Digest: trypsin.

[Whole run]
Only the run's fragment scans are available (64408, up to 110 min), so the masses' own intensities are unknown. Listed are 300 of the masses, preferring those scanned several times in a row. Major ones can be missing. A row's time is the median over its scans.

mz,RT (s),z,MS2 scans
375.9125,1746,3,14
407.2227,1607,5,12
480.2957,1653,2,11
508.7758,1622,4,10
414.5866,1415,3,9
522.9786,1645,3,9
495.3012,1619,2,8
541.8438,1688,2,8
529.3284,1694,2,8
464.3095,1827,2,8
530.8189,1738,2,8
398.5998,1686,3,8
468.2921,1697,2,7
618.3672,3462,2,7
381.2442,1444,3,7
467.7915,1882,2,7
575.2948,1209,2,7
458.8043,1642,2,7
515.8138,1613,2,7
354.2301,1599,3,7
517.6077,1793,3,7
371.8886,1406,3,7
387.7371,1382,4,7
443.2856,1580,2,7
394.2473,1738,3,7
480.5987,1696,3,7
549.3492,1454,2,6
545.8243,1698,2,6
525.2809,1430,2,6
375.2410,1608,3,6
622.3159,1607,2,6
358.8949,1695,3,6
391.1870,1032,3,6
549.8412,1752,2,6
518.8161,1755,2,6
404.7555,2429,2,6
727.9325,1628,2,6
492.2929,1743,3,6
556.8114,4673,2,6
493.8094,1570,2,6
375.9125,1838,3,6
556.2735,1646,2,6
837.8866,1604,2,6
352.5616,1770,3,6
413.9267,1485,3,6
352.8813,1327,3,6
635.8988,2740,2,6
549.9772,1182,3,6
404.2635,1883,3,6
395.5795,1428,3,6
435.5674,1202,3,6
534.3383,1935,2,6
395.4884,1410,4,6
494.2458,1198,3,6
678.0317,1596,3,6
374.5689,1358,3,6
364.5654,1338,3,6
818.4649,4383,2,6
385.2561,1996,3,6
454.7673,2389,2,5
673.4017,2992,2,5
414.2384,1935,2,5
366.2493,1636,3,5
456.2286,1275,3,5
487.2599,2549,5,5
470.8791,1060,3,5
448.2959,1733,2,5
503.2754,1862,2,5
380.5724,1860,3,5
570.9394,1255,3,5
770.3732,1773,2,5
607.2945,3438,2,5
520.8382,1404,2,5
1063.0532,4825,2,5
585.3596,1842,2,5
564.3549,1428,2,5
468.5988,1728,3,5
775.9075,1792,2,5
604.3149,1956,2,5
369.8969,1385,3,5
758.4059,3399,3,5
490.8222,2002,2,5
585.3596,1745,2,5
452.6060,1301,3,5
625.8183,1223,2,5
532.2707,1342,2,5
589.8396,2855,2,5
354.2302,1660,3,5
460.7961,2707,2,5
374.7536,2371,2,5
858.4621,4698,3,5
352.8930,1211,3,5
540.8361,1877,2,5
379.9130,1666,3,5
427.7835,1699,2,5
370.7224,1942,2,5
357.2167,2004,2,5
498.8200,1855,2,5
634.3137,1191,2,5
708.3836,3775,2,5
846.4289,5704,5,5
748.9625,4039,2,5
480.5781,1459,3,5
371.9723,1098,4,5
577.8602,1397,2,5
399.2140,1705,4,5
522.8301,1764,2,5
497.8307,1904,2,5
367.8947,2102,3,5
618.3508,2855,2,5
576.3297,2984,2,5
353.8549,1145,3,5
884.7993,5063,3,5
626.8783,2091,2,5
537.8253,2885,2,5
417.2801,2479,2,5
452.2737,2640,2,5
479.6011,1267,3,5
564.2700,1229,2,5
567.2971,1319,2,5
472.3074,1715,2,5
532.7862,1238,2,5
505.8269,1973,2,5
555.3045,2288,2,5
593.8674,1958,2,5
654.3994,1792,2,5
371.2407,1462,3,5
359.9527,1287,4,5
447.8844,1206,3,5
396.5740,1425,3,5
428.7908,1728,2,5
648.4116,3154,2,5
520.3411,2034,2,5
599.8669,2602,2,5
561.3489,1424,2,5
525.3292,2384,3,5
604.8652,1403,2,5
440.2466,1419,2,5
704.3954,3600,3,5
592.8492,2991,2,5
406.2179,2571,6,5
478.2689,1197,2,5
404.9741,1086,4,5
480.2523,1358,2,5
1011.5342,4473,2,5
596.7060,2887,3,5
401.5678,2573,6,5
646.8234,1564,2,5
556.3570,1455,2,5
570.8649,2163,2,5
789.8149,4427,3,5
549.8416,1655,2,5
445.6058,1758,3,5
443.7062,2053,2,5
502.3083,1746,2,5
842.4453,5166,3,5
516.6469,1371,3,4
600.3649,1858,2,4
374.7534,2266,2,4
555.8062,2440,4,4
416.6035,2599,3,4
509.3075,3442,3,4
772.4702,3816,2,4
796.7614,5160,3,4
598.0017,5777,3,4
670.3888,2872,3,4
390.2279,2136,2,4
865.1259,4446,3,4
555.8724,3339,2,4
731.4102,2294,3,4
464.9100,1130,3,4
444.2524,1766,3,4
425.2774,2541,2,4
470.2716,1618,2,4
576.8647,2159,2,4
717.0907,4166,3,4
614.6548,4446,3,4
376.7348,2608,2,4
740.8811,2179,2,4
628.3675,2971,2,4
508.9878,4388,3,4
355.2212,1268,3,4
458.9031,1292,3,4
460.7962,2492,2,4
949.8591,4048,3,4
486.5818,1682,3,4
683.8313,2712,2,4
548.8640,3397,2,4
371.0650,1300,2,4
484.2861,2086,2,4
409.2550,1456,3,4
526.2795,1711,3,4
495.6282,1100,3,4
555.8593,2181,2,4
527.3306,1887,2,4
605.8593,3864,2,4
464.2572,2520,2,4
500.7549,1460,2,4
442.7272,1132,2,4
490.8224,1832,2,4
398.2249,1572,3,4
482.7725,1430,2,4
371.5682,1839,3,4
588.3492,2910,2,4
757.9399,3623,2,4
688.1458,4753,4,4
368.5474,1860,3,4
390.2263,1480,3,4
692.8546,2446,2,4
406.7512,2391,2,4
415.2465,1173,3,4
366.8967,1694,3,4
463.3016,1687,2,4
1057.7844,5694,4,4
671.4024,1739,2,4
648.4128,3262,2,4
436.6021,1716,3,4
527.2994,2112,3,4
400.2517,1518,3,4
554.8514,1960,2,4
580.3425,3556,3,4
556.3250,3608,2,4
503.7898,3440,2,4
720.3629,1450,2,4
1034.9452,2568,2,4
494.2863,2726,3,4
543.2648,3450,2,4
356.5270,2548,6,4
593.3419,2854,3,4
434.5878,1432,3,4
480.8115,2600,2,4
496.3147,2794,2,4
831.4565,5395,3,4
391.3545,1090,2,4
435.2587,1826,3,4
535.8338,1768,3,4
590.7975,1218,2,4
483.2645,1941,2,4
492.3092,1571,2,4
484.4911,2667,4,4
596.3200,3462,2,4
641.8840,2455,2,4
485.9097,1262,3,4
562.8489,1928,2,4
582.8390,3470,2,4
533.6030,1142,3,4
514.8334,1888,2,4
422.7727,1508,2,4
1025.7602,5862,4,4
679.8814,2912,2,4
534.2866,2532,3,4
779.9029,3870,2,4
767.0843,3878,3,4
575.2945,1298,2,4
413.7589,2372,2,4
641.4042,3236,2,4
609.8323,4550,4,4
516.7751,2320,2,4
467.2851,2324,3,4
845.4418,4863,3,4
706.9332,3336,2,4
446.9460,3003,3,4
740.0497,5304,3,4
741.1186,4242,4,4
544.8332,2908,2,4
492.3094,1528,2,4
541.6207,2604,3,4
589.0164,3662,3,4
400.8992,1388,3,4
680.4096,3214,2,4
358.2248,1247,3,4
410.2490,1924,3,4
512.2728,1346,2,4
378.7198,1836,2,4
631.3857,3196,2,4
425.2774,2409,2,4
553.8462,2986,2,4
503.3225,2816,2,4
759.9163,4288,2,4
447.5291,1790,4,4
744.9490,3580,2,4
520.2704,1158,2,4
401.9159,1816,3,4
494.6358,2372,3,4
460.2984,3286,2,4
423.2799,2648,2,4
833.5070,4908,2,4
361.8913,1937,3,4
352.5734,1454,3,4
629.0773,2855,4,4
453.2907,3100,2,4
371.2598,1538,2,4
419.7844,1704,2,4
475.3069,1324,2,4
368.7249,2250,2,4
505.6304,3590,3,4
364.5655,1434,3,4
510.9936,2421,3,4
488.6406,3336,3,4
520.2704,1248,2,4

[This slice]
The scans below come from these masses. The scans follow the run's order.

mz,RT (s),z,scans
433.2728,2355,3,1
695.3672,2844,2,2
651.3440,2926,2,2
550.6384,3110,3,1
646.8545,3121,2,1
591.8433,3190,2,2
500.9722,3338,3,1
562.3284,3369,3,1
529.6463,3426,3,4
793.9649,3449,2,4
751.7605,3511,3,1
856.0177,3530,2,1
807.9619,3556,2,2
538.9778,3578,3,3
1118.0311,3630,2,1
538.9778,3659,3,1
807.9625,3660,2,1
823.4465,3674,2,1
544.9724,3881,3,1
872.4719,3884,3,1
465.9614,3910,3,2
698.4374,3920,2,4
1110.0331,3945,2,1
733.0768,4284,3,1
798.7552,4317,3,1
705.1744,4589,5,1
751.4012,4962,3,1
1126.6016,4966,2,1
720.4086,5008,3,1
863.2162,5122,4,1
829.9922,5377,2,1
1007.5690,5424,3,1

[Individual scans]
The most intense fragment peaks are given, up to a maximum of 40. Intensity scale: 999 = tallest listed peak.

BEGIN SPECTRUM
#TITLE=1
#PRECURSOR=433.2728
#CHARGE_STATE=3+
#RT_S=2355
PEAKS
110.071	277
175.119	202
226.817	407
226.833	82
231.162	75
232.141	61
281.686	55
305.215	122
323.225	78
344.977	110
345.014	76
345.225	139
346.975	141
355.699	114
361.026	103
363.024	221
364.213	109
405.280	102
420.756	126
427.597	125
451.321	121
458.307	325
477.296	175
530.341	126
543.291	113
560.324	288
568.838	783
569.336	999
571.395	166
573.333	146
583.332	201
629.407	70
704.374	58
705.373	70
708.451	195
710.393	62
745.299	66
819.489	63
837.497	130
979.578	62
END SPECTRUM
ID: (+304.21)-REHILLGR
Probability: 0.99
Next best: n/a
Labelled peaks:
110.07: imm. H
175.12: y1
231.16: b1^2
232.14: y2
305.22: cleaved tag
345.23: y3
355.70: b3-NH3^2
364.21: b3^2
420.76: b4^2
427.60: parent-NH3^3
458.31: y4
477.30: b5^2
571.40: y5
573.33: b2-NH3
708.45: y6
710.39: b3-NH3
819.49: y7-H2O
837.50: y7

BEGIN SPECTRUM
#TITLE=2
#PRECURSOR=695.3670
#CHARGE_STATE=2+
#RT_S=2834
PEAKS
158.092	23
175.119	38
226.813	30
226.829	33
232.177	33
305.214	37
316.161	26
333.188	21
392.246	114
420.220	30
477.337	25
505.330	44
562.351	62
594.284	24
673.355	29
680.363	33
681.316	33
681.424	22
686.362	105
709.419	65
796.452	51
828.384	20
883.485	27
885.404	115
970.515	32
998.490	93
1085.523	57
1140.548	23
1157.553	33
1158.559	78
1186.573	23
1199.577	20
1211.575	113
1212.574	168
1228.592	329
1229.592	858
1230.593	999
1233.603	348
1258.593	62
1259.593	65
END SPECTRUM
ID: (+304.21)-SIGFSSSSTGR
Probability: 0.99
Next best: n/a
Labelled peaks:
158.09: y1-NH3
175.12: y1
305.21: cleaved tag
316.16: y3-NH3
333.19: y3
392.25: b1
420.22: y4
477.34: a2
505.33: b2
562.35: b3
594.28: y6
681.32: y7
681.42: a4
686.36: parent-H2O^2
709.42: b4
796.45: b5
828.38: y8
883.49: b6
885.40: y9
970.52: b7
998.49: y10

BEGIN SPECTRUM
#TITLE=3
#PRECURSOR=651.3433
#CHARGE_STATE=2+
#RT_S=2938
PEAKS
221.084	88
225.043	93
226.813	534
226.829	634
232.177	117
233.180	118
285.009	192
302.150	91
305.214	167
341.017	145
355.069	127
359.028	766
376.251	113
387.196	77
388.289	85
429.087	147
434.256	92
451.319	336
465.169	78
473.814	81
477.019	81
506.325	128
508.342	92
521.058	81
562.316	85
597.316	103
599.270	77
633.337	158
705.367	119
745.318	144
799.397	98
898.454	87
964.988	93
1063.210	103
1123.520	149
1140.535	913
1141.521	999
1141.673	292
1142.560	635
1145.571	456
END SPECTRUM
ID: no confident match

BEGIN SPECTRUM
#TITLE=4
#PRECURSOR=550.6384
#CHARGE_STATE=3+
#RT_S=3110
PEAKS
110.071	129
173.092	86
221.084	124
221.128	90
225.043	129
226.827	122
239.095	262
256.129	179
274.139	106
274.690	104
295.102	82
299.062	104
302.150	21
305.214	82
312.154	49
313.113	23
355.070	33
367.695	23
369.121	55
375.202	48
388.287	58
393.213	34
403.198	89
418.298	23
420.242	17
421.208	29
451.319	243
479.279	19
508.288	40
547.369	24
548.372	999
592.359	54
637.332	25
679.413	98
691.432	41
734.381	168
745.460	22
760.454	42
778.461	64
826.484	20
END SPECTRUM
ID: (+304.21)-LSSVSHPEYIGR with an M+1 precursor
Probability: 0.99
Next best: n/a
Labelled peaks:
110.07: imm. H
305.21: cleaved tag
367.70: y6^2
418.30: b1
508.29: y4
592.36: b3
637.33: y5
691.43: b4
734.38: y6
760.45: b5-H2O
778.46: b5

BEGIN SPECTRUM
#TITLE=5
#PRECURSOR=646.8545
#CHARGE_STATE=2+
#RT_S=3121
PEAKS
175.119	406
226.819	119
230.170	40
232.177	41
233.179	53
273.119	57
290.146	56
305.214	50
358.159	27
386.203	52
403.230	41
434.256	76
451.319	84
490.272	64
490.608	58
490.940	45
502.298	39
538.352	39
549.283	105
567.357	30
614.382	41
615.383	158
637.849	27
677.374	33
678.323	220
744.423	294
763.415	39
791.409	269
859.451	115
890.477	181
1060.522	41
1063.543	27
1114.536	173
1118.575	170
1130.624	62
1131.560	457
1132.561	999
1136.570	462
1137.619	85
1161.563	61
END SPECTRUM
ID: (+304.21)-EDEIVIDR
Probability: 0.99
Next best: n/a
Labelled peaks:
175.12: y1
273.12: y2-NH3
290.15: y2
305.21: cleaved tag
358.16: internal-DEI
386.20: y3-NH3
403.23: y3
434.26: b1
502.30: y4
549.28: b2
615.38: y5
637.85: parent-H2O^2
678.32: b3
744.42: y6
763.42: a4
791.41: b4
859.45: y7
890.48: b5

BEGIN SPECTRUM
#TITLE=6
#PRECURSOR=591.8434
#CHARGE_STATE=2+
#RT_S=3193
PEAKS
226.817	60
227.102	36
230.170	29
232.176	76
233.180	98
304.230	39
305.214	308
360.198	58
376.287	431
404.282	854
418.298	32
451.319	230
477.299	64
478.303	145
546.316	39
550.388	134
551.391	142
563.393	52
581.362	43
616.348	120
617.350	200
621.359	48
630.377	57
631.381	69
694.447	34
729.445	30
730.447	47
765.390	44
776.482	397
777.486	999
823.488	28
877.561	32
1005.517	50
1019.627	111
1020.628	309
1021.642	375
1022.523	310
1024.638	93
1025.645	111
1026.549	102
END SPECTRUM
ID: (+304.21)-IYLEQGR
Probability: 0.85
Next best: something unlisted (0.15)
Labelled peaks:
305.21: cleaved tag
360.20: y3
418.30: b1
581.36: b2
694.45: b3
765.39: y6
823.49: b4

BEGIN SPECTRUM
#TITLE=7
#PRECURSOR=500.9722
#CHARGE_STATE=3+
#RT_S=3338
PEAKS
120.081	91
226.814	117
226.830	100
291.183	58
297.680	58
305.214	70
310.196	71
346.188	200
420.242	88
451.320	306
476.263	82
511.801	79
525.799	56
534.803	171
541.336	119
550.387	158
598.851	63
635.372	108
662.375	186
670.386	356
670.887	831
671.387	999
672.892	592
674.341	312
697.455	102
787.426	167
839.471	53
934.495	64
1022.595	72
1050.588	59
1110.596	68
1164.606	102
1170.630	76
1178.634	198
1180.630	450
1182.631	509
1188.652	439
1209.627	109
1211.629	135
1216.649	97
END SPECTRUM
ID: (+304.21)-DRDIFVK(+304.21)
Probability: 0.99
Next best: n/a
Labelled peaks:
120.08: imm. F
305.21: cleaved tag
346.19: b3^2
420.24: b1
451.32: y1
476.26: b5^2
525.80: b6^2
541.34: y6^2
550.39: y2
674.34: b3-NH3
697.46: y3
787.43: b4-NH3
934.50: b5-NH3
1022.60: a6
1050.59: b6

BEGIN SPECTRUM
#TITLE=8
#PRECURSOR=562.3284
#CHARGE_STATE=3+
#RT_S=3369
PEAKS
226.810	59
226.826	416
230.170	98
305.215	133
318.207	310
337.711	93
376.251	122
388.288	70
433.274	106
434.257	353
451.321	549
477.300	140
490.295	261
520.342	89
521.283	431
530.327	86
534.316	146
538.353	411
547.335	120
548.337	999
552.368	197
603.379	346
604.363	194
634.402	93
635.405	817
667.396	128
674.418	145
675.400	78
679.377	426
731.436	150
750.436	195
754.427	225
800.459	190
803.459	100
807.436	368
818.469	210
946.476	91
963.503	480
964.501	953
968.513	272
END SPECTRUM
ID: (+304.21)-QGLAGSLSDTK(+304.21)
Probability: 0.99
Next best: n/a
Labelled peaks:
305.22: cleaved tag
433.27: b1
434.26: y5^2
451.32: y1
490.30: b2
552.37: y2
603.38: b3
667.40: y3
674.42: b4
731.44: b5
754.43: y4
800.46: b6-H2O
818.47: b6

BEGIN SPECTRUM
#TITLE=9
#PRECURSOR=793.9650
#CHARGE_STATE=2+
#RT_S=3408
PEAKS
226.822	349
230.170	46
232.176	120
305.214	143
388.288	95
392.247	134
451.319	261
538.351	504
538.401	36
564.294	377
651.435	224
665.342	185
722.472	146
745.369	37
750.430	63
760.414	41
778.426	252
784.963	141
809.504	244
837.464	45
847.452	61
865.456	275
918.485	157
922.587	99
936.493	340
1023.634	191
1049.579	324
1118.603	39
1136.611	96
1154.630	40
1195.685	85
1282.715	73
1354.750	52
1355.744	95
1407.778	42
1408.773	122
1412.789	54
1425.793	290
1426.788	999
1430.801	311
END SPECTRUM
ID: (+304.21)-SGDTLSAISK(+304.21)
Probability: 0.99
Next best: n/a
Labelled peaks:
305.21: cleaved tag
392.25: b1
451.32: y1
538.35: y2
564.29: b3
651.44: y3
665.34: b4
722.47: y4
750.43: a5
760.41: b5-H2O
778.43: b5
784.96: parent-H2O^2
809.50: y5
837.46: a6
847.45: b6-H2O
865.46: b6
918.49: b7-H2O
922.59: y6
936.49: b7
1023.63: y7
1049.58: b8
1118.60: b9-H2O
1136.61: b9
1195.69: y9

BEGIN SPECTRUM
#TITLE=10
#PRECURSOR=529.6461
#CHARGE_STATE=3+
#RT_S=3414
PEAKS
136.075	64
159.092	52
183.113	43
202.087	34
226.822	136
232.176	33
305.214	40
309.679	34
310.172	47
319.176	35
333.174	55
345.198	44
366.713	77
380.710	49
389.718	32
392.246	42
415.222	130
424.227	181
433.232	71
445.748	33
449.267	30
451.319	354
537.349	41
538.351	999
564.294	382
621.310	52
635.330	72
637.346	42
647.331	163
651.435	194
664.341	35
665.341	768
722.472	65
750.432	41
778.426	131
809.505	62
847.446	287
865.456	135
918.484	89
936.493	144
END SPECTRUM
The same neutral mass as scan 9, in a different charge state and at about the same time. Recurring here: that scan's b5, b6, b7, y1, y2, y3, y4 and y5.
ID: (+304.21)-SGDTLSAISK(+304.21)
Probability: 0.99
Next best: n/a
Labelled peaks:
305.21: cleaved tag
392.25: b1
449.27: b2
451.32: y1
538.35: y2
564.29: b3
637.35: a4
647.33: b4-H2O
651.44: y3
665.34: b4
722.47: y4
750.43: a5
778.43: b5
809.51: y5
847.45: b6-H2O
865.46: b6
918.48: b7-H2O
936.49: b7

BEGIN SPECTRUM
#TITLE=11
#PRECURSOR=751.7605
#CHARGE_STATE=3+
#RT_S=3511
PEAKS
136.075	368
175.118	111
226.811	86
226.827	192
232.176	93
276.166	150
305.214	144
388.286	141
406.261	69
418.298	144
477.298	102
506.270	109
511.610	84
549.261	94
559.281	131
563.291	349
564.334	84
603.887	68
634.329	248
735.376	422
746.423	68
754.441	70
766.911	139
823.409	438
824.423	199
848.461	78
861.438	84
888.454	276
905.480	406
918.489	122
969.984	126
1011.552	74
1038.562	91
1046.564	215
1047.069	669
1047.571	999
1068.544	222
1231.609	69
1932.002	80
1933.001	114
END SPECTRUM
ID: (+304.21)-IGAVK(+304.21)EGENVVGSETR
Probability: 0.90
Next best: n/a
Labelled peaks:
175.12: y1
276.17: y2
305.21: cleaved tag
418.30: b1
549.26: y5
603.89: b6^2
861.44: y8
918.49: y15^2

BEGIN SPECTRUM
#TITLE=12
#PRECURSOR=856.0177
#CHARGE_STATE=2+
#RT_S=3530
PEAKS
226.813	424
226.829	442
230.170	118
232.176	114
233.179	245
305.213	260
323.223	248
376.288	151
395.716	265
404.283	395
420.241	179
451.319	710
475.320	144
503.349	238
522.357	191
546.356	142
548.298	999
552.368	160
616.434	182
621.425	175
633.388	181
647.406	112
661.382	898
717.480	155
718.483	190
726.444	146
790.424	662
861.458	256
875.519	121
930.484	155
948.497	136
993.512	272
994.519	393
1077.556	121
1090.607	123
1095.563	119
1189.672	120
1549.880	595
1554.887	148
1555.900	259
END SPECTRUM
ID: (+304.21)-GIATVETNVAK(+304.21)
Probability: 0.99
Next best: n/a
Labelled peaks:
305.21: cleaved tag
451.32: y1
475.32: b2
522.36: y2
546.36: b3
621.43: y3
647.41: b4
875.52: b6
1090.61: b8
1189.67: b9

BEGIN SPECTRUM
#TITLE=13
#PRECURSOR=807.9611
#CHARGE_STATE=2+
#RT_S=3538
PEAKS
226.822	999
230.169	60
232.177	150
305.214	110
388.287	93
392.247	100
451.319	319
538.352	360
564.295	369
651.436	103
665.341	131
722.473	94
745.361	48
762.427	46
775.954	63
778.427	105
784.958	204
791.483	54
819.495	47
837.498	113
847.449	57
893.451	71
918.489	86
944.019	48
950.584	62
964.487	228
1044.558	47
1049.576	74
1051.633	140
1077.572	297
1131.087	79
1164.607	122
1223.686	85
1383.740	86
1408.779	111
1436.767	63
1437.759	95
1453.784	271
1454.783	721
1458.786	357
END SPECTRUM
Relative to scan 10, this peptide measures about 27.99 Da heavier. Recurring here: that scan's b1, b3, b4, b5, y1, y2, y3 and y4. Shifted by that mass: scan 10's b6 to 893.45, b7 to 964.49, y5 to 837.50.
ID: (+304.21)-SGDTLS(+27.99)AISK(+304.21)
Probability: 0.90
Next best: n/a
Labelled peaks:
305.21: cleaved tag
392.25: b1
451.32: y1
538.35: y2
564.30: b3
651.44: y3
665.34: b4
722.47: y4
778.43: b5
819.50: y5-H2O
837.50: y5
893.45: b6
950.58: y6
964.49: b7
1049.58: a8
1051.63: y7
1077.57: b8
1164.61: b9
1223.69: y9

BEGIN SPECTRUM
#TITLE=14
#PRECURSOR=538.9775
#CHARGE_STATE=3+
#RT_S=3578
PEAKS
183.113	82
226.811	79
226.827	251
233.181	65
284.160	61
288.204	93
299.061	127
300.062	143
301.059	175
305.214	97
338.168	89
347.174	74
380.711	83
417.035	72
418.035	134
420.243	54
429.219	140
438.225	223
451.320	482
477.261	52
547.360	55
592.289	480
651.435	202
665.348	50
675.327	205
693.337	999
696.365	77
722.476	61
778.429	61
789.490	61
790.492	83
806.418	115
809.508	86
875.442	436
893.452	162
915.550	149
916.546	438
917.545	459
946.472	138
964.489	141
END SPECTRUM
The same neutral mass as scan 13, at another charge. A modification may sit on another residue here, which would move the fragments between the two sites. The peaks in common include scan 13's b6, b7, y1, y3 and y4.
ID: (+304.21)-S(+27.99)GDTLSAISK(+304.21)
Probability: 0.90
Next best: n/a
Labelled peaks:
305.21: cleaved tag
420.24: b1
451.32: y1
477.26: b2
592.29: b3
651.44: y3
675.33: b4-H2O
693.34: b4
722.48: y4
778.43: a5
806.42: b5
809.51: y5
875.44: b6-H2O
893.45: b6
946.47: b7-H2O
964.49: b7

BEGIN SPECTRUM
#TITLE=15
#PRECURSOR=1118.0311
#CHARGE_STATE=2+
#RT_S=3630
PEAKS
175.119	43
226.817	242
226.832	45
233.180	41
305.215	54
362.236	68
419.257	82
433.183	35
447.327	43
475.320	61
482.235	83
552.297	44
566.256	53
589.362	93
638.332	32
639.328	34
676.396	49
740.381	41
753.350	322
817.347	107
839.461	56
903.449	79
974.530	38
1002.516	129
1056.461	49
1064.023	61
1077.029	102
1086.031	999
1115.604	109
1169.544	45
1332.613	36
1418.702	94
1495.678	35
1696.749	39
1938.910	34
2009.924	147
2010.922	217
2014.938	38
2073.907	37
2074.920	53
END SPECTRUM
ID: (+304.21)-GINSYYLTSDGSTM(+15.99)SYR
Probability: 0.99
Next best: n/a
Labelled peaks:
175.12: y1
305.22: cleaved tag
362.24: b1
447.33: a2
475.32: b2
589.36: b3
676.40: b4
753.35: y7-CH4SO
817.35: y7
839.46: b5
974.53: a6
1002.52: b6
1056.46: y10-CH4SO
1086.03: parent-CH4SO^2
1115.60: b7
1169.54: y11-CH4SO
1332.61: y12-CH4SO
1418.70: b10
1495.68: y13-CH4SO
1696.75: y15-CH4SO

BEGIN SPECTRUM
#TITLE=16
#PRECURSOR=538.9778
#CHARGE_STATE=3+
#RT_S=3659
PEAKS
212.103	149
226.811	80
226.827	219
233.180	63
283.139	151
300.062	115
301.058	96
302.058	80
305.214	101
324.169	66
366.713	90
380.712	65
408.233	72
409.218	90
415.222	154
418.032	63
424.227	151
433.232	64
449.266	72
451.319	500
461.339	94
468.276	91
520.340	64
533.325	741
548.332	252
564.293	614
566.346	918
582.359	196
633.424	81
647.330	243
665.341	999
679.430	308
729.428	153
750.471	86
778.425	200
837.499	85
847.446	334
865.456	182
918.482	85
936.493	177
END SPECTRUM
The same neutral mass as scan 13, in a different charge state, but 2 min later. A modification may sit on another residue here, which would move the fragments between the two sites. Recurring here: scan 13's b3, b4, b5, y1 and y5.
ID: (+304.21)-SGDTLSAIS(+27.99)K(+304.21)
Probability: 0.90
Next best: n/a
Labelled peaks:
305.21: cleaved tag
449.27: b2
451.32: y1
548.33: y2-H2O
564.29: b3
566.35: y2
647.33: b4-H2O
665.34: b4
679.43: y3
750.47: y4
778.43: b5
837.50: y5
847.45: b6-H2O
865.46: b6
918.48: b7-H2O
936.49: b7

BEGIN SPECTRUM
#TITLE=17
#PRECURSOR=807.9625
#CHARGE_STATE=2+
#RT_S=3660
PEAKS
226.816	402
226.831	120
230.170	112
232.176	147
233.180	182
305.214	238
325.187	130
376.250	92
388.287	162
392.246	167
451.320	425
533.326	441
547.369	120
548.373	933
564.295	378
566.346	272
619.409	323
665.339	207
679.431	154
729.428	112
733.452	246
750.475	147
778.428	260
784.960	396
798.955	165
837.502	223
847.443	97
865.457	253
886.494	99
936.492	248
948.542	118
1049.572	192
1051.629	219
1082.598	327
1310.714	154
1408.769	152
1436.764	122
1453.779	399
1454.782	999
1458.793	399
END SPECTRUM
The same neutral mass as scan 16, in a different charge state and at about the same time. Shared peaks include scan 16's b5, b6, b7, y1, y2, y3, y4 and y5.
ID: (+304.21)-SGDTLSAIS(+27.99)K(+304.21)
Probability: 0.90
Next best: n/a
Labelled peaks:
305.21: cleaved tag
392.25: b1
451.32: y1
564.30: b3
566.35: y2
665.34: b4
679.43: y3
750.48: y4
778.43: b5
798.96: parent-H2O^2
837.50: y5
847.44: b6-H2O
865.46: b6
936.49: b7
1049.57: b8
1051.63: y7

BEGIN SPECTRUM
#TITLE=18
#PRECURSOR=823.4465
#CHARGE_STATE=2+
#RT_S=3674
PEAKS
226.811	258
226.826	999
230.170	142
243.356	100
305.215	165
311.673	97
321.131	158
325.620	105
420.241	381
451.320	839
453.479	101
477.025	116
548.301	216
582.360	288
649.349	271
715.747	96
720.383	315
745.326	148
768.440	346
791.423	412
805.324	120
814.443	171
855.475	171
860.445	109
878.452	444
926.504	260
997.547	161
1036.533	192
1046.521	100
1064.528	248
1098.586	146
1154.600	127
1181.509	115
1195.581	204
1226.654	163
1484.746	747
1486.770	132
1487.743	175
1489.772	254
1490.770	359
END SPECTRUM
ID: (+304.21)-DQTAASWMK(+304.21)
Probability: 0.99
Next best: n/a
Labelled peaks:
305.22: cleaved tag
420.24: b1
451.32: y1
548.30: b2
582.36: y2
649.35: b3
720.38: b4
768.44: y3
791.42: b5
814.44: parent-H2O^2
855.48: y4
860.45: b6-H2O
878.45: b6
926.50: y5
997.55: y6
1036.53: a7
1046.52: b7-H2O
1064.53: b7
1098.59: y7
1195.58: b8
1226.65: y8

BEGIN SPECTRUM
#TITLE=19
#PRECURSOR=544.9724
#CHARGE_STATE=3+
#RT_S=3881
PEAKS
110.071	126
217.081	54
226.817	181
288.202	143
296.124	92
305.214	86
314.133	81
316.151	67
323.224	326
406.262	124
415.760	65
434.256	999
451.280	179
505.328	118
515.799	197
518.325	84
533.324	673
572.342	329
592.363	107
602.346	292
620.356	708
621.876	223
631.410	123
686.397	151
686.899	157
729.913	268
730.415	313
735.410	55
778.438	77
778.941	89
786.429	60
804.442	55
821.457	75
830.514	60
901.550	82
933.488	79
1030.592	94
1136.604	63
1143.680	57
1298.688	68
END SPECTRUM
ID: (+304.21)-NVLHLEYGDIR
Probability: 0.90
Next best: n/a
Labelled peaks:
110.07: imm. H
288.20: y2
305.21: cleaved tag
518.33: b2
631.41: b3
729.91: b10^2
730.42: b10^2+i

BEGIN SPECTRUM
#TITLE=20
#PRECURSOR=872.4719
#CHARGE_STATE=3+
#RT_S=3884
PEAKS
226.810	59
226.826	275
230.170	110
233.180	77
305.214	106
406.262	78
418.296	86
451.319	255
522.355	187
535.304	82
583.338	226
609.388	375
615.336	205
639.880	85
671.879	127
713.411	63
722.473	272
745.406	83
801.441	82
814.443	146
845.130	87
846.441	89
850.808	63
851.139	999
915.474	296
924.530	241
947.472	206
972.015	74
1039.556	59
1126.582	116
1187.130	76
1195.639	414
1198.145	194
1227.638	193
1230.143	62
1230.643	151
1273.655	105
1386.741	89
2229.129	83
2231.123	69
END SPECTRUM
ID: (+304.21)-TEM(+15.99)K(+304.21)DIFSDSDISAK(+304.21)
Probability: 0.99
Next best: n/a
Labelled peaks:
305.21: cleaved tag
406.26: b1
451.32: y1
522.36: y2
535.30: b2
609.39: y3
615.34: b5^2
671.88: b6^2
722.47: y4
745.41: b7^2
846.44: b9^2
851.14: parent-CH4SO^3
924.53: y6
947.47: b11^2
1039.56: y7
1126.58: y8
1273.66: y9
1386.74: y10

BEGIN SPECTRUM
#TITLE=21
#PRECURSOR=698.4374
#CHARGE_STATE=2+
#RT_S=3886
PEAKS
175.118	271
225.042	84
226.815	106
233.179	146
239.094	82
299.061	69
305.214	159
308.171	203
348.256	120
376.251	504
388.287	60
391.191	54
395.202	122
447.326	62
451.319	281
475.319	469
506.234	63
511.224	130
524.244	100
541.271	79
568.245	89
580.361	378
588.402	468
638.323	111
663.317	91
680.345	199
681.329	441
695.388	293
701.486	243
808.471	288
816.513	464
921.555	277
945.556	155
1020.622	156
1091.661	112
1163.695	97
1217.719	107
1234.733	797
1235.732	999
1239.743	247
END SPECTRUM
ID: (+304.21)-AVLLDEK(+304.21)
Probability: 0.99
Next best: n/a
Labelled peaks:
305.21: cleaved tag
348.26: a1
376.25: b1
447.33: a2
451.32: y1
475.32: b2
580.36: y2
588.40: b3
695.39: y3
701.49: b4
808.47: y4
816.51: b5
921.56: y5
945.56: b6
1020.62: y6

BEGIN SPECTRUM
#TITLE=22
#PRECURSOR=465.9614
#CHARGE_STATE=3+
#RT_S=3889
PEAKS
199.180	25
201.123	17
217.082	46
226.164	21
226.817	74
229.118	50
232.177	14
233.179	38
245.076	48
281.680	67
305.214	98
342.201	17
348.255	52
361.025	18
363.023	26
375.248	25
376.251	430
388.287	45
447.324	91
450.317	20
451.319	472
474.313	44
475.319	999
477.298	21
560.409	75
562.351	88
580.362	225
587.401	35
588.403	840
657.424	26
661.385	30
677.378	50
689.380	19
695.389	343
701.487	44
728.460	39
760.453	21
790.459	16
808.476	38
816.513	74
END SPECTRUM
The same neutral mass as scan 21, at another charge and at about the same time. The peaks in common include scan 21's b2, b3, b4, b5, y1, y2, y3 and y4.
ID: (+304.21)-AVLLDEK(+304.21)
Probability: 0.99
Next best: n/a
Labelled peaks:
201.12: internal-LD-CO
217.08: internal-DE-CO
226.16: y1^2
229.12: internal-LD
245.08: internal-DE
281.68: y2-H2O^2
305.21: cleaved tag
342.20: internal-LLD
348.26: a1
376.25: b1
447.32: a2
451.32: y1
475.32: b2
560.41: a3
562.35: y2-H2O
580.36: y2
588.40: b3
677.38: y3-H2O
695.39: y3
701.49: b4
790.46: y4-H2O
808.48: y4
816.51: b5

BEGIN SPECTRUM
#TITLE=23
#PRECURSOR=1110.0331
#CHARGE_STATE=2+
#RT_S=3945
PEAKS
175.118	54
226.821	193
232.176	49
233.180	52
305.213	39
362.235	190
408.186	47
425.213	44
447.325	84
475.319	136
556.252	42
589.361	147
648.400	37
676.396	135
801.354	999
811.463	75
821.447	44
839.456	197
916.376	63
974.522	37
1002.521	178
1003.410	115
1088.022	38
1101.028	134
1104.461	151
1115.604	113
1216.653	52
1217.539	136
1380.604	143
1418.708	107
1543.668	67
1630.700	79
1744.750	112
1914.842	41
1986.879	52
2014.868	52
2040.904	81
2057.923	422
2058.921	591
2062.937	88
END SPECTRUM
Compared with scan 15, the neutral mass is about 16.00 Da lighter. Shared peaks include that scan's b2, b3, b4, b5, b6, b7, b10 and y1. Shifted by that mass: scan 15's y7 to 801.35.
ID: (+304.21)-GINSYYLTSDGSTMSYR
Probability: 0.99
Next best: n/a
Labelled peaks:
175.12: y1
305.21: cleaved tag
362.24: b1
408.19: y3-NH3
425.21: y3
447.33: a2
475.32: b2
556.25: y4
589.36: b3
648.40: a4
676.40: b4
801.35: y7
811.46: a5
821.45: b5-H2O
839.46: b5
916.38: y8
974.52: a6
1002.52: b6
1003.41: y9
1101.03: parent-H2O^2
1104.46: y10
1115.60: b7
1216.65: b8
1217.54: y11
1380.60: y12
1418.71: b10
1543.67: y13
1630.70: y14
1744.75: y15

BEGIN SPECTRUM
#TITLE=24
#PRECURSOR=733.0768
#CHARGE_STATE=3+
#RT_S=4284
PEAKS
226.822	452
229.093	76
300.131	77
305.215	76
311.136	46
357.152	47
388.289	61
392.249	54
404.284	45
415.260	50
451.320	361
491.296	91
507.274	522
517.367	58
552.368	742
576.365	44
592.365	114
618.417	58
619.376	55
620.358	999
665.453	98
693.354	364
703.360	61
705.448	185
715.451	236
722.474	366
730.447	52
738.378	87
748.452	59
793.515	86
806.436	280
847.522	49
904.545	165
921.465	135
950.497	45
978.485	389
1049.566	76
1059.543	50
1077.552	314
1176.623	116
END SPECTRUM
ID: (+304.21)-WSDIDGVVNNAGITK(+304.21)
Probability: 0.99
Next best: n/a
Labelled peaks:
229.09: internal-NN
300.13: internal-NNA
305.22: cleaved tag
357.15: internal-NNAG
451.32: y1
491.30: b1
552.37: y2
665.45: y3
693.35: b3
705.45: y4-NH3
722.47: y4
793.52: y5
806.44: b4
921.47: b5
950.50: a6
978.49: b6
1049.57: a7
1059.54: b7-H2O
1077.55: b7
1176.62: b8

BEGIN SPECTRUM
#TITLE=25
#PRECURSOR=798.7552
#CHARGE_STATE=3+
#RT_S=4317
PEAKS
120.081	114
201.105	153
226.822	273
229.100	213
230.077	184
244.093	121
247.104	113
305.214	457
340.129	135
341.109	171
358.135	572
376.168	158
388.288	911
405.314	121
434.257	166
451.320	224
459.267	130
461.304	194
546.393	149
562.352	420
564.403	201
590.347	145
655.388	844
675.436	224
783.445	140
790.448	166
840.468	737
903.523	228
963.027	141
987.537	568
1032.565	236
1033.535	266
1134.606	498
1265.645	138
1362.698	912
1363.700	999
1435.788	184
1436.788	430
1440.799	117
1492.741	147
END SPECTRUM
ID: NDQLK(+304.21)EPMFFGQPVNVAR
Probability: 0.99
Next best: n/a
Labelled peaks:
120.08: imm. F
201.11: internal-PM-CO
229.10: internal-PM
230.08: b2
244.09: internal-DQ
305.21: cleaved tag
340.13: b3-H2O
341.11: b3-NH3
358.14: b3
376.17: internal-PMF
459.27: y4
546.39: internal-LK(+304.21)
562.35: internal-K(+304.21)E
655.39: y6
675.44: internal-LK(+304.21)E
783.45: y7
790.45: internal-K(+304.21)EPM
840.47: y8
903.52: b5
987.54: y9
1032.57: b6
1134.61: y10
1265.65: y11
1362.70: y12
1363.70: y12+i

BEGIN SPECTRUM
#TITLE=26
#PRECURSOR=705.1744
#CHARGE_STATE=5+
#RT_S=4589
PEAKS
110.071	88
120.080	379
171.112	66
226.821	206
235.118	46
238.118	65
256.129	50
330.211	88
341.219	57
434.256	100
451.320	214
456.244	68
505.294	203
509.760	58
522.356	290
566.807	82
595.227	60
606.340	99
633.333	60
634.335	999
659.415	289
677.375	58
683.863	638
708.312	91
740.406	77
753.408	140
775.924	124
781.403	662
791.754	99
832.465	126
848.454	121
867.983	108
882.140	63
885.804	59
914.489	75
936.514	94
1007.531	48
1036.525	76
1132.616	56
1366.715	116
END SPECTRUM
ID: (+304.21)-EAEFPTGIMLEQHAIAIPHC(+57.02)EAIHAK(+304.21)
Probability: 0.99
Next best: n/a
Labelled peaks:
110.07: imm. H
120.08: imm. F
171.11: internal-GI
235.12: internal-PH
238.12: internal-PTG-H2O
256.13: internal-PTG
330.21: y3^2
434.26: b1
451.32: y1
456.24: y9^3
505.29: b2
522.36: y2
566.81: y7^2
595.23: internal-PHC(+57.02)EA
606.34: a3
634.34: b3
659.42: y3
683.86: y9^2
708.31: internal-PHC(+57.02)EAI
740.41: y10^2
753.41: a4
775.92: y11^2
781.40: b4
791.75: y18^3
832.47: y12^2
848.45: y20^3
867.98: y13^2
882.14: y21^3
914.49: y22^3
936.51: y14^2
1036.53: b7
1132.62: y7
1366.72: y9

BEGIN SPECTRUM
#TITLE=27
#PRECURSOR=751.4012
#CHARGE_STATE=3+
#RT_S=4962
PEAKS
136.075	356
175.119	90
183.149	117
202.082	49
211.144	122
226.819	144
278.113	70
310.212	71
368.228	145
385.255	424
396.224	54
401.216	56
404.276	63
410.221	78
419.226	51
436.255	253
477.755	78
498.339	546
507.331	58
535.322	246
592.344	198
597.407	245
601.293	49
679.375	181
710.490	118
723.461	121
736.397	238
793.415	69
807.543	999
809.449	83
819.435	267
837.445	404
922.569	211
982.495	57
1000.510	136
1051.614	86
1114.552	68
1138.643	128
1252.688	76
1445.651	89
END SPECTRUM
ID: (+304.21)-MVGSGTYNSEDPLVLPIR
Probability: 0.99
Next best: n/a
Labelled peaks:
136.08: imm. Y
175.12: y1
183.15: internal-PL-CO
202.08: internal-NS
211.14: internal-PL
278.11: internal-YN
310.21: internal-PLV
368.23: y3-NH3
385.26: y3
404.28: y7^2
436.26: b1
498.34: y4
507.33: a2
535.32: b2
592.34: b3
597.41: y5
679.38: b4
710.49: y6
736.40: b5
807.54: y7
809.45: a6
819.44: b6-H2O
837.45: b6
922.57: y8
982.50: b7-H2O
1000.51: b7
1051.61: y9
1114.55: b8
1138.64: y10
1252.69: y11
1445.65: b11

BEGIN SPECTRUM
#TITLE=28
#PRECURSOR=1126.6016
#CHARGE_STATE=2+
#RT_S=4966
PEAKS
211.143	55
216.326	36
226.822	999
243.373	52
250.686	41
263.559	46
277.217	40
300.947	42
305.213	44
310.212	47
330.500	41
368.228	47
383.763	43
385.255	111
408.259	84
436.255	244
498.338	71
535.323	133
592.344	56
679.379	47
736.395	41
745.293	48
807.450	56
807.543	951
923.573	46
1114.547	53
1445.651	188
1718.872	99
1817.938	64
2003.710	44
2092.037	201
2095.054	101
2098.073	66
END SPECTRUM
Same neutral mass as scan 27, at another charge and at about the same time. Shared peaks include that scan's b3, b4, b5, b8, b11, y3, y4 and y7.
ID: (+304.21)-MVGSGTYNSEDPLVLPIR
Probability: 0.99
Next best: n/a
Labelled peaks:
211.14: internal-PL
305.21: cleaved tag
310.21: internal-PLV
368.23: y3-NH3
385.26: y3
408.26: a1
436.26: b1
498.34: y4
535.32: b2
592.34: b3
679.38: b4
736.40: b5
807.54: y7
1114.55: b8
1445.65: b11

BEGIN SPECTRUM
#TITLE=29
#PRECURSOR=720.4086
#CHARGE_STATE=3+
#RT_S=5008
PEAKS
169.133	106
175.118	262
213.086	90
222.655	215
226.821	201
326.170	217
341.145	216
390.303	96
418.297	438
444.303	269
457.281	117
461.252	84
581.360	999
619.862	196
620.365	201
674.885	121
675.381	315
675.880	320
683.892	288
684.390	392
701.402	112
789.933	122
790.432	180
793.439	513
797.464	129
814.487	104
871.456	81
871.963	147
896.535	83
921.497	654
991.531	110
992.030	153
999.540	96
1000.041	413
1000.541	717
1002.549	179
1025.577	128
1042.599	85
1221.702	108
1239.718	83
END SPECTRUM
ID: (+304.21)-LYPDQPVEVLAADLRR
Probability: 0.99
Next best: n/a
Labelled peaks:
175.12: y1
213.09: internal-PD
222.66: y3^2
326.17: internal-PVE
341.15: internal-PDQ
390.30: a1
418.30: b1
444.30: y3
457.28: y8^2
581.36: b2
619.86: y11^2
620.37: y11^2+i
674.89: y12-H2O^2
675.38: y12-NH3^2
675.88: y12-NH3^2+i
683.89: y12^2
684.39: y12^2+i
701.40: y6
789.93: y14^2
790.43: y14^2+i
793.44: b4
797.46: y7-NH3
814.49: y7
871.46: y15^2
871.96: y15^2+i
896.54: y8-NH3
921.50: b5
1000.54: b6-H2O
1025.58: y9-NH3
1042.60: y9
1221.70: y11-NH3

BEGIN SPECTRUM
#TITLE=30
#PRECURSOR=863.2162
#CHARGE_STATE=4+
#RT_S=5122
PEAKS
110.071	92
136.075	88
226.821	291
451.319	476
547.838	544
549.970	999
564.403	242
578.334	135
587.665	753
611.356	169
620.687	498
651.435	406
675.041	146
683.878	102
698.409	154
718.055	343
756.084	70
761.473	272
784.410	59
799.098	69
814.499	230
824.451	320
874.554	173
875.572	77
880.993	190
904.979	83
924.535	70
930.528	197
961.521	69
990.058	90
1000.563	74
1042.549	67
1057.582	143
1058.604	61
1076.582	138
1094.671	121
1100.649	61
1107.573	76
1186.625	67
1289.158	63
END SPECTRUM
ID: (+304.21)-K(+304.21)LQDPFGHDLVYELEGGEYSLK(+304.21)
Probability: 0.90
Next best: n/a
Labelled peaks:
110.07: imm. H
136.08: imm. Y
451.32: y1
564.40: y2
651.44: y3
814.50: y4
1000.56: y6
1057.58: y7
1186.63: y8

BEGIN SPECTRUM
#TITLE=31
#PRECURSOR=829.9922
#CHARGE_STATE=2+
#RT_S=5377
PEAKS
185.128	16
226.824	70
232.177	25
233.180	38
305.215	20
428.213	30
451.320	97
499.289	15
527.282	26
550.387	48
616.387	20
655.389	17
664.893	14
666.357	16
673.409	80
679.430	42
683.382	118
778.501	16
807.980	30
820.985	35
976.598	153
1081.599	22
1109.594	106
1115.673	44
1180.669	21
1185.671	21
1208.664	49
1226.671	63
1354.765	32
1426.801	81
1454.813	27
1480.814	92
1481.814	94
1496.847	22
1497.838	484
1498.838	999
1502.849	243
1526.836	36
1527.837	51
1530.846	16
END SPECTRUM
ID: (+304.21)-WGAVYVEVK(+304.21)
Probability: 0.70
Next best: something unlisted (0.30)
Labelled peaks:
305.22: cleaved tag
451.32: y1
550.39: y2
679.43: y3
778.50: y4
820.99: parent-H2O^2
1081.60: a7
1109.59: b7
1180.67: a8
1208.66: b8

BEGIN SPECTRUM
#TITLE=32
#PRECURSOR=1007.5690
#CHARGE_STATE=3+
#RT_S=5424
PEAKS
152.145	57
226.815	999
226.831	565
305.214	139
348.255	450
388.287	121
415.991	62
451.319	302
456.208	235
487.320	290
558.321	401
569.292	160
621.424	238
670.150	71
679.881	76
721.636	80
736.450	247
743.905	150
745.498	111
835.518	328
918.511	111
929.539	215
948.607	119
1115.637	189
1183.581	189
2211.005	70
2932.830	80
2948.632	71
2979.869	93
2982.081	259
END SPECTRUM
ID: (+304.21)-C(+47.98)INK(+304.21)LEEITSGDLIVDGLK(+304.21)
Probability: 0.90
Next best: n/a
Labelled peaks:
305.21: cleaved tag
451.32: y1
456.21: b1
558.32: b4^2
569.29: b2
621.42: y3
736.45: y4
743.91: b7^2
835.52: y5
948.61: y6
1115.64: b4

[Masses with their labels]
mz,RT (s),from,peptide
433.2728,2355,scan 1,(+304.21)-REHILLGR
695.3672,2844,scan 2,(+304.21)-SIGFSSSSTGR
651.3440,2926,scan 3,not assigned
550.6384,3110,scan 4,(+304.21)-LSSVSHPEYIGR with an M+1 precursor
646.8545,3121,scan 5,(+304.21)-EDEIVIDR
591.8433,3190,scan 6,(+304.21)-IYLEQGR
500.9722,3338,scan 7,(+304.21)-DRDIFVK(+304.21)
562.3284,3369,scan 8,(+304.21)-QGLAGSLSDTK(+304.21)
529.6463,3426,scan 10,(+304.21)-SGDTLSAISK(+304.21)
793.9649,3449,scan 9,(+304.21)-SGDTLSAISK(+304.21)
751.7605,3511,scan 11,(+304.21)-IGAVK(+304.21)EGENVVGSETR
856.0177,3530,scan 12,(+304.21)-GIATVETNVAK(+304.21)
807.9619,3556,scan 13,(+304.21)-SGDTLS(+27.99)AISK(+304.21)
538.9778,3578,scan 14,(+304.21)-S(+27.99)GDTLSAISK(+304.21)
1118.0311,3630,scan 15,(+304.21)-GINSYYLTSDGSTM(+15.99)SYR
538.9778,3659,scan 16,(+304.21)-SGDTLSAIS(+27.99)K(+304.21)
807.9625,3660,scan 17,(+304.21)-SGDTLSAIS(+27.99)K(+304.21)
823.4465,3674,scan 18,(+304.21)-DQTAASWMK(+304.21)
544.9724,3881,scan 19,(+304.21)-NVLHLEYGDIR
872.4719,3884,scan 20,(+304.21)-TEM(+15.99)K(+304.21)DIFSDSDISAK(+304.21)
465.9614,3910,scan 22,(+304.21)-AVLLDEK(+304.21)
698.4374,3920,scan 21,(+304.21)-AVLLDEK(+304.21)
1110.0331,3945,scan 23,(+304.21)-GINSYYLTSDGSTMSYR
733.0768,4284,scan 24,(+304.21)-WSDIDGVVNNAGITK(+304.21)
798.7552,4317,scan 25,NDQLK(+304.21)EPMFFGQPVNVAR
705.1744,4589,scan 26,(+304.21)-EAEFPTGIMLEQHAIAIPHC(+57.02)EAIHAK(+304.21)
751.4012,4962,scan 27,(+304.21)-MVGSGTYNSEDPLVLPIR
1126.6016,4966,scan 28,(+304.21)-MVGSGTYNSEDPLVLPIR
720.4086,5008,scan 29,(+304.21)-LYPDQPVEVLAADLRR
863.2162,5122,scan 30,(+304.21)-K(+304.21)LQDPFGHDLVYELEGGEYSLK(+304.21)
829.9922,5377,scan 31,(+304.21)-WGAVYVEVK(+304.21) (uncertain)
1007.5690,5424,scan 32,(+304.21)-C(+47.98)INK(+304.21)LEEITSGDLIVDGLK(+304.21)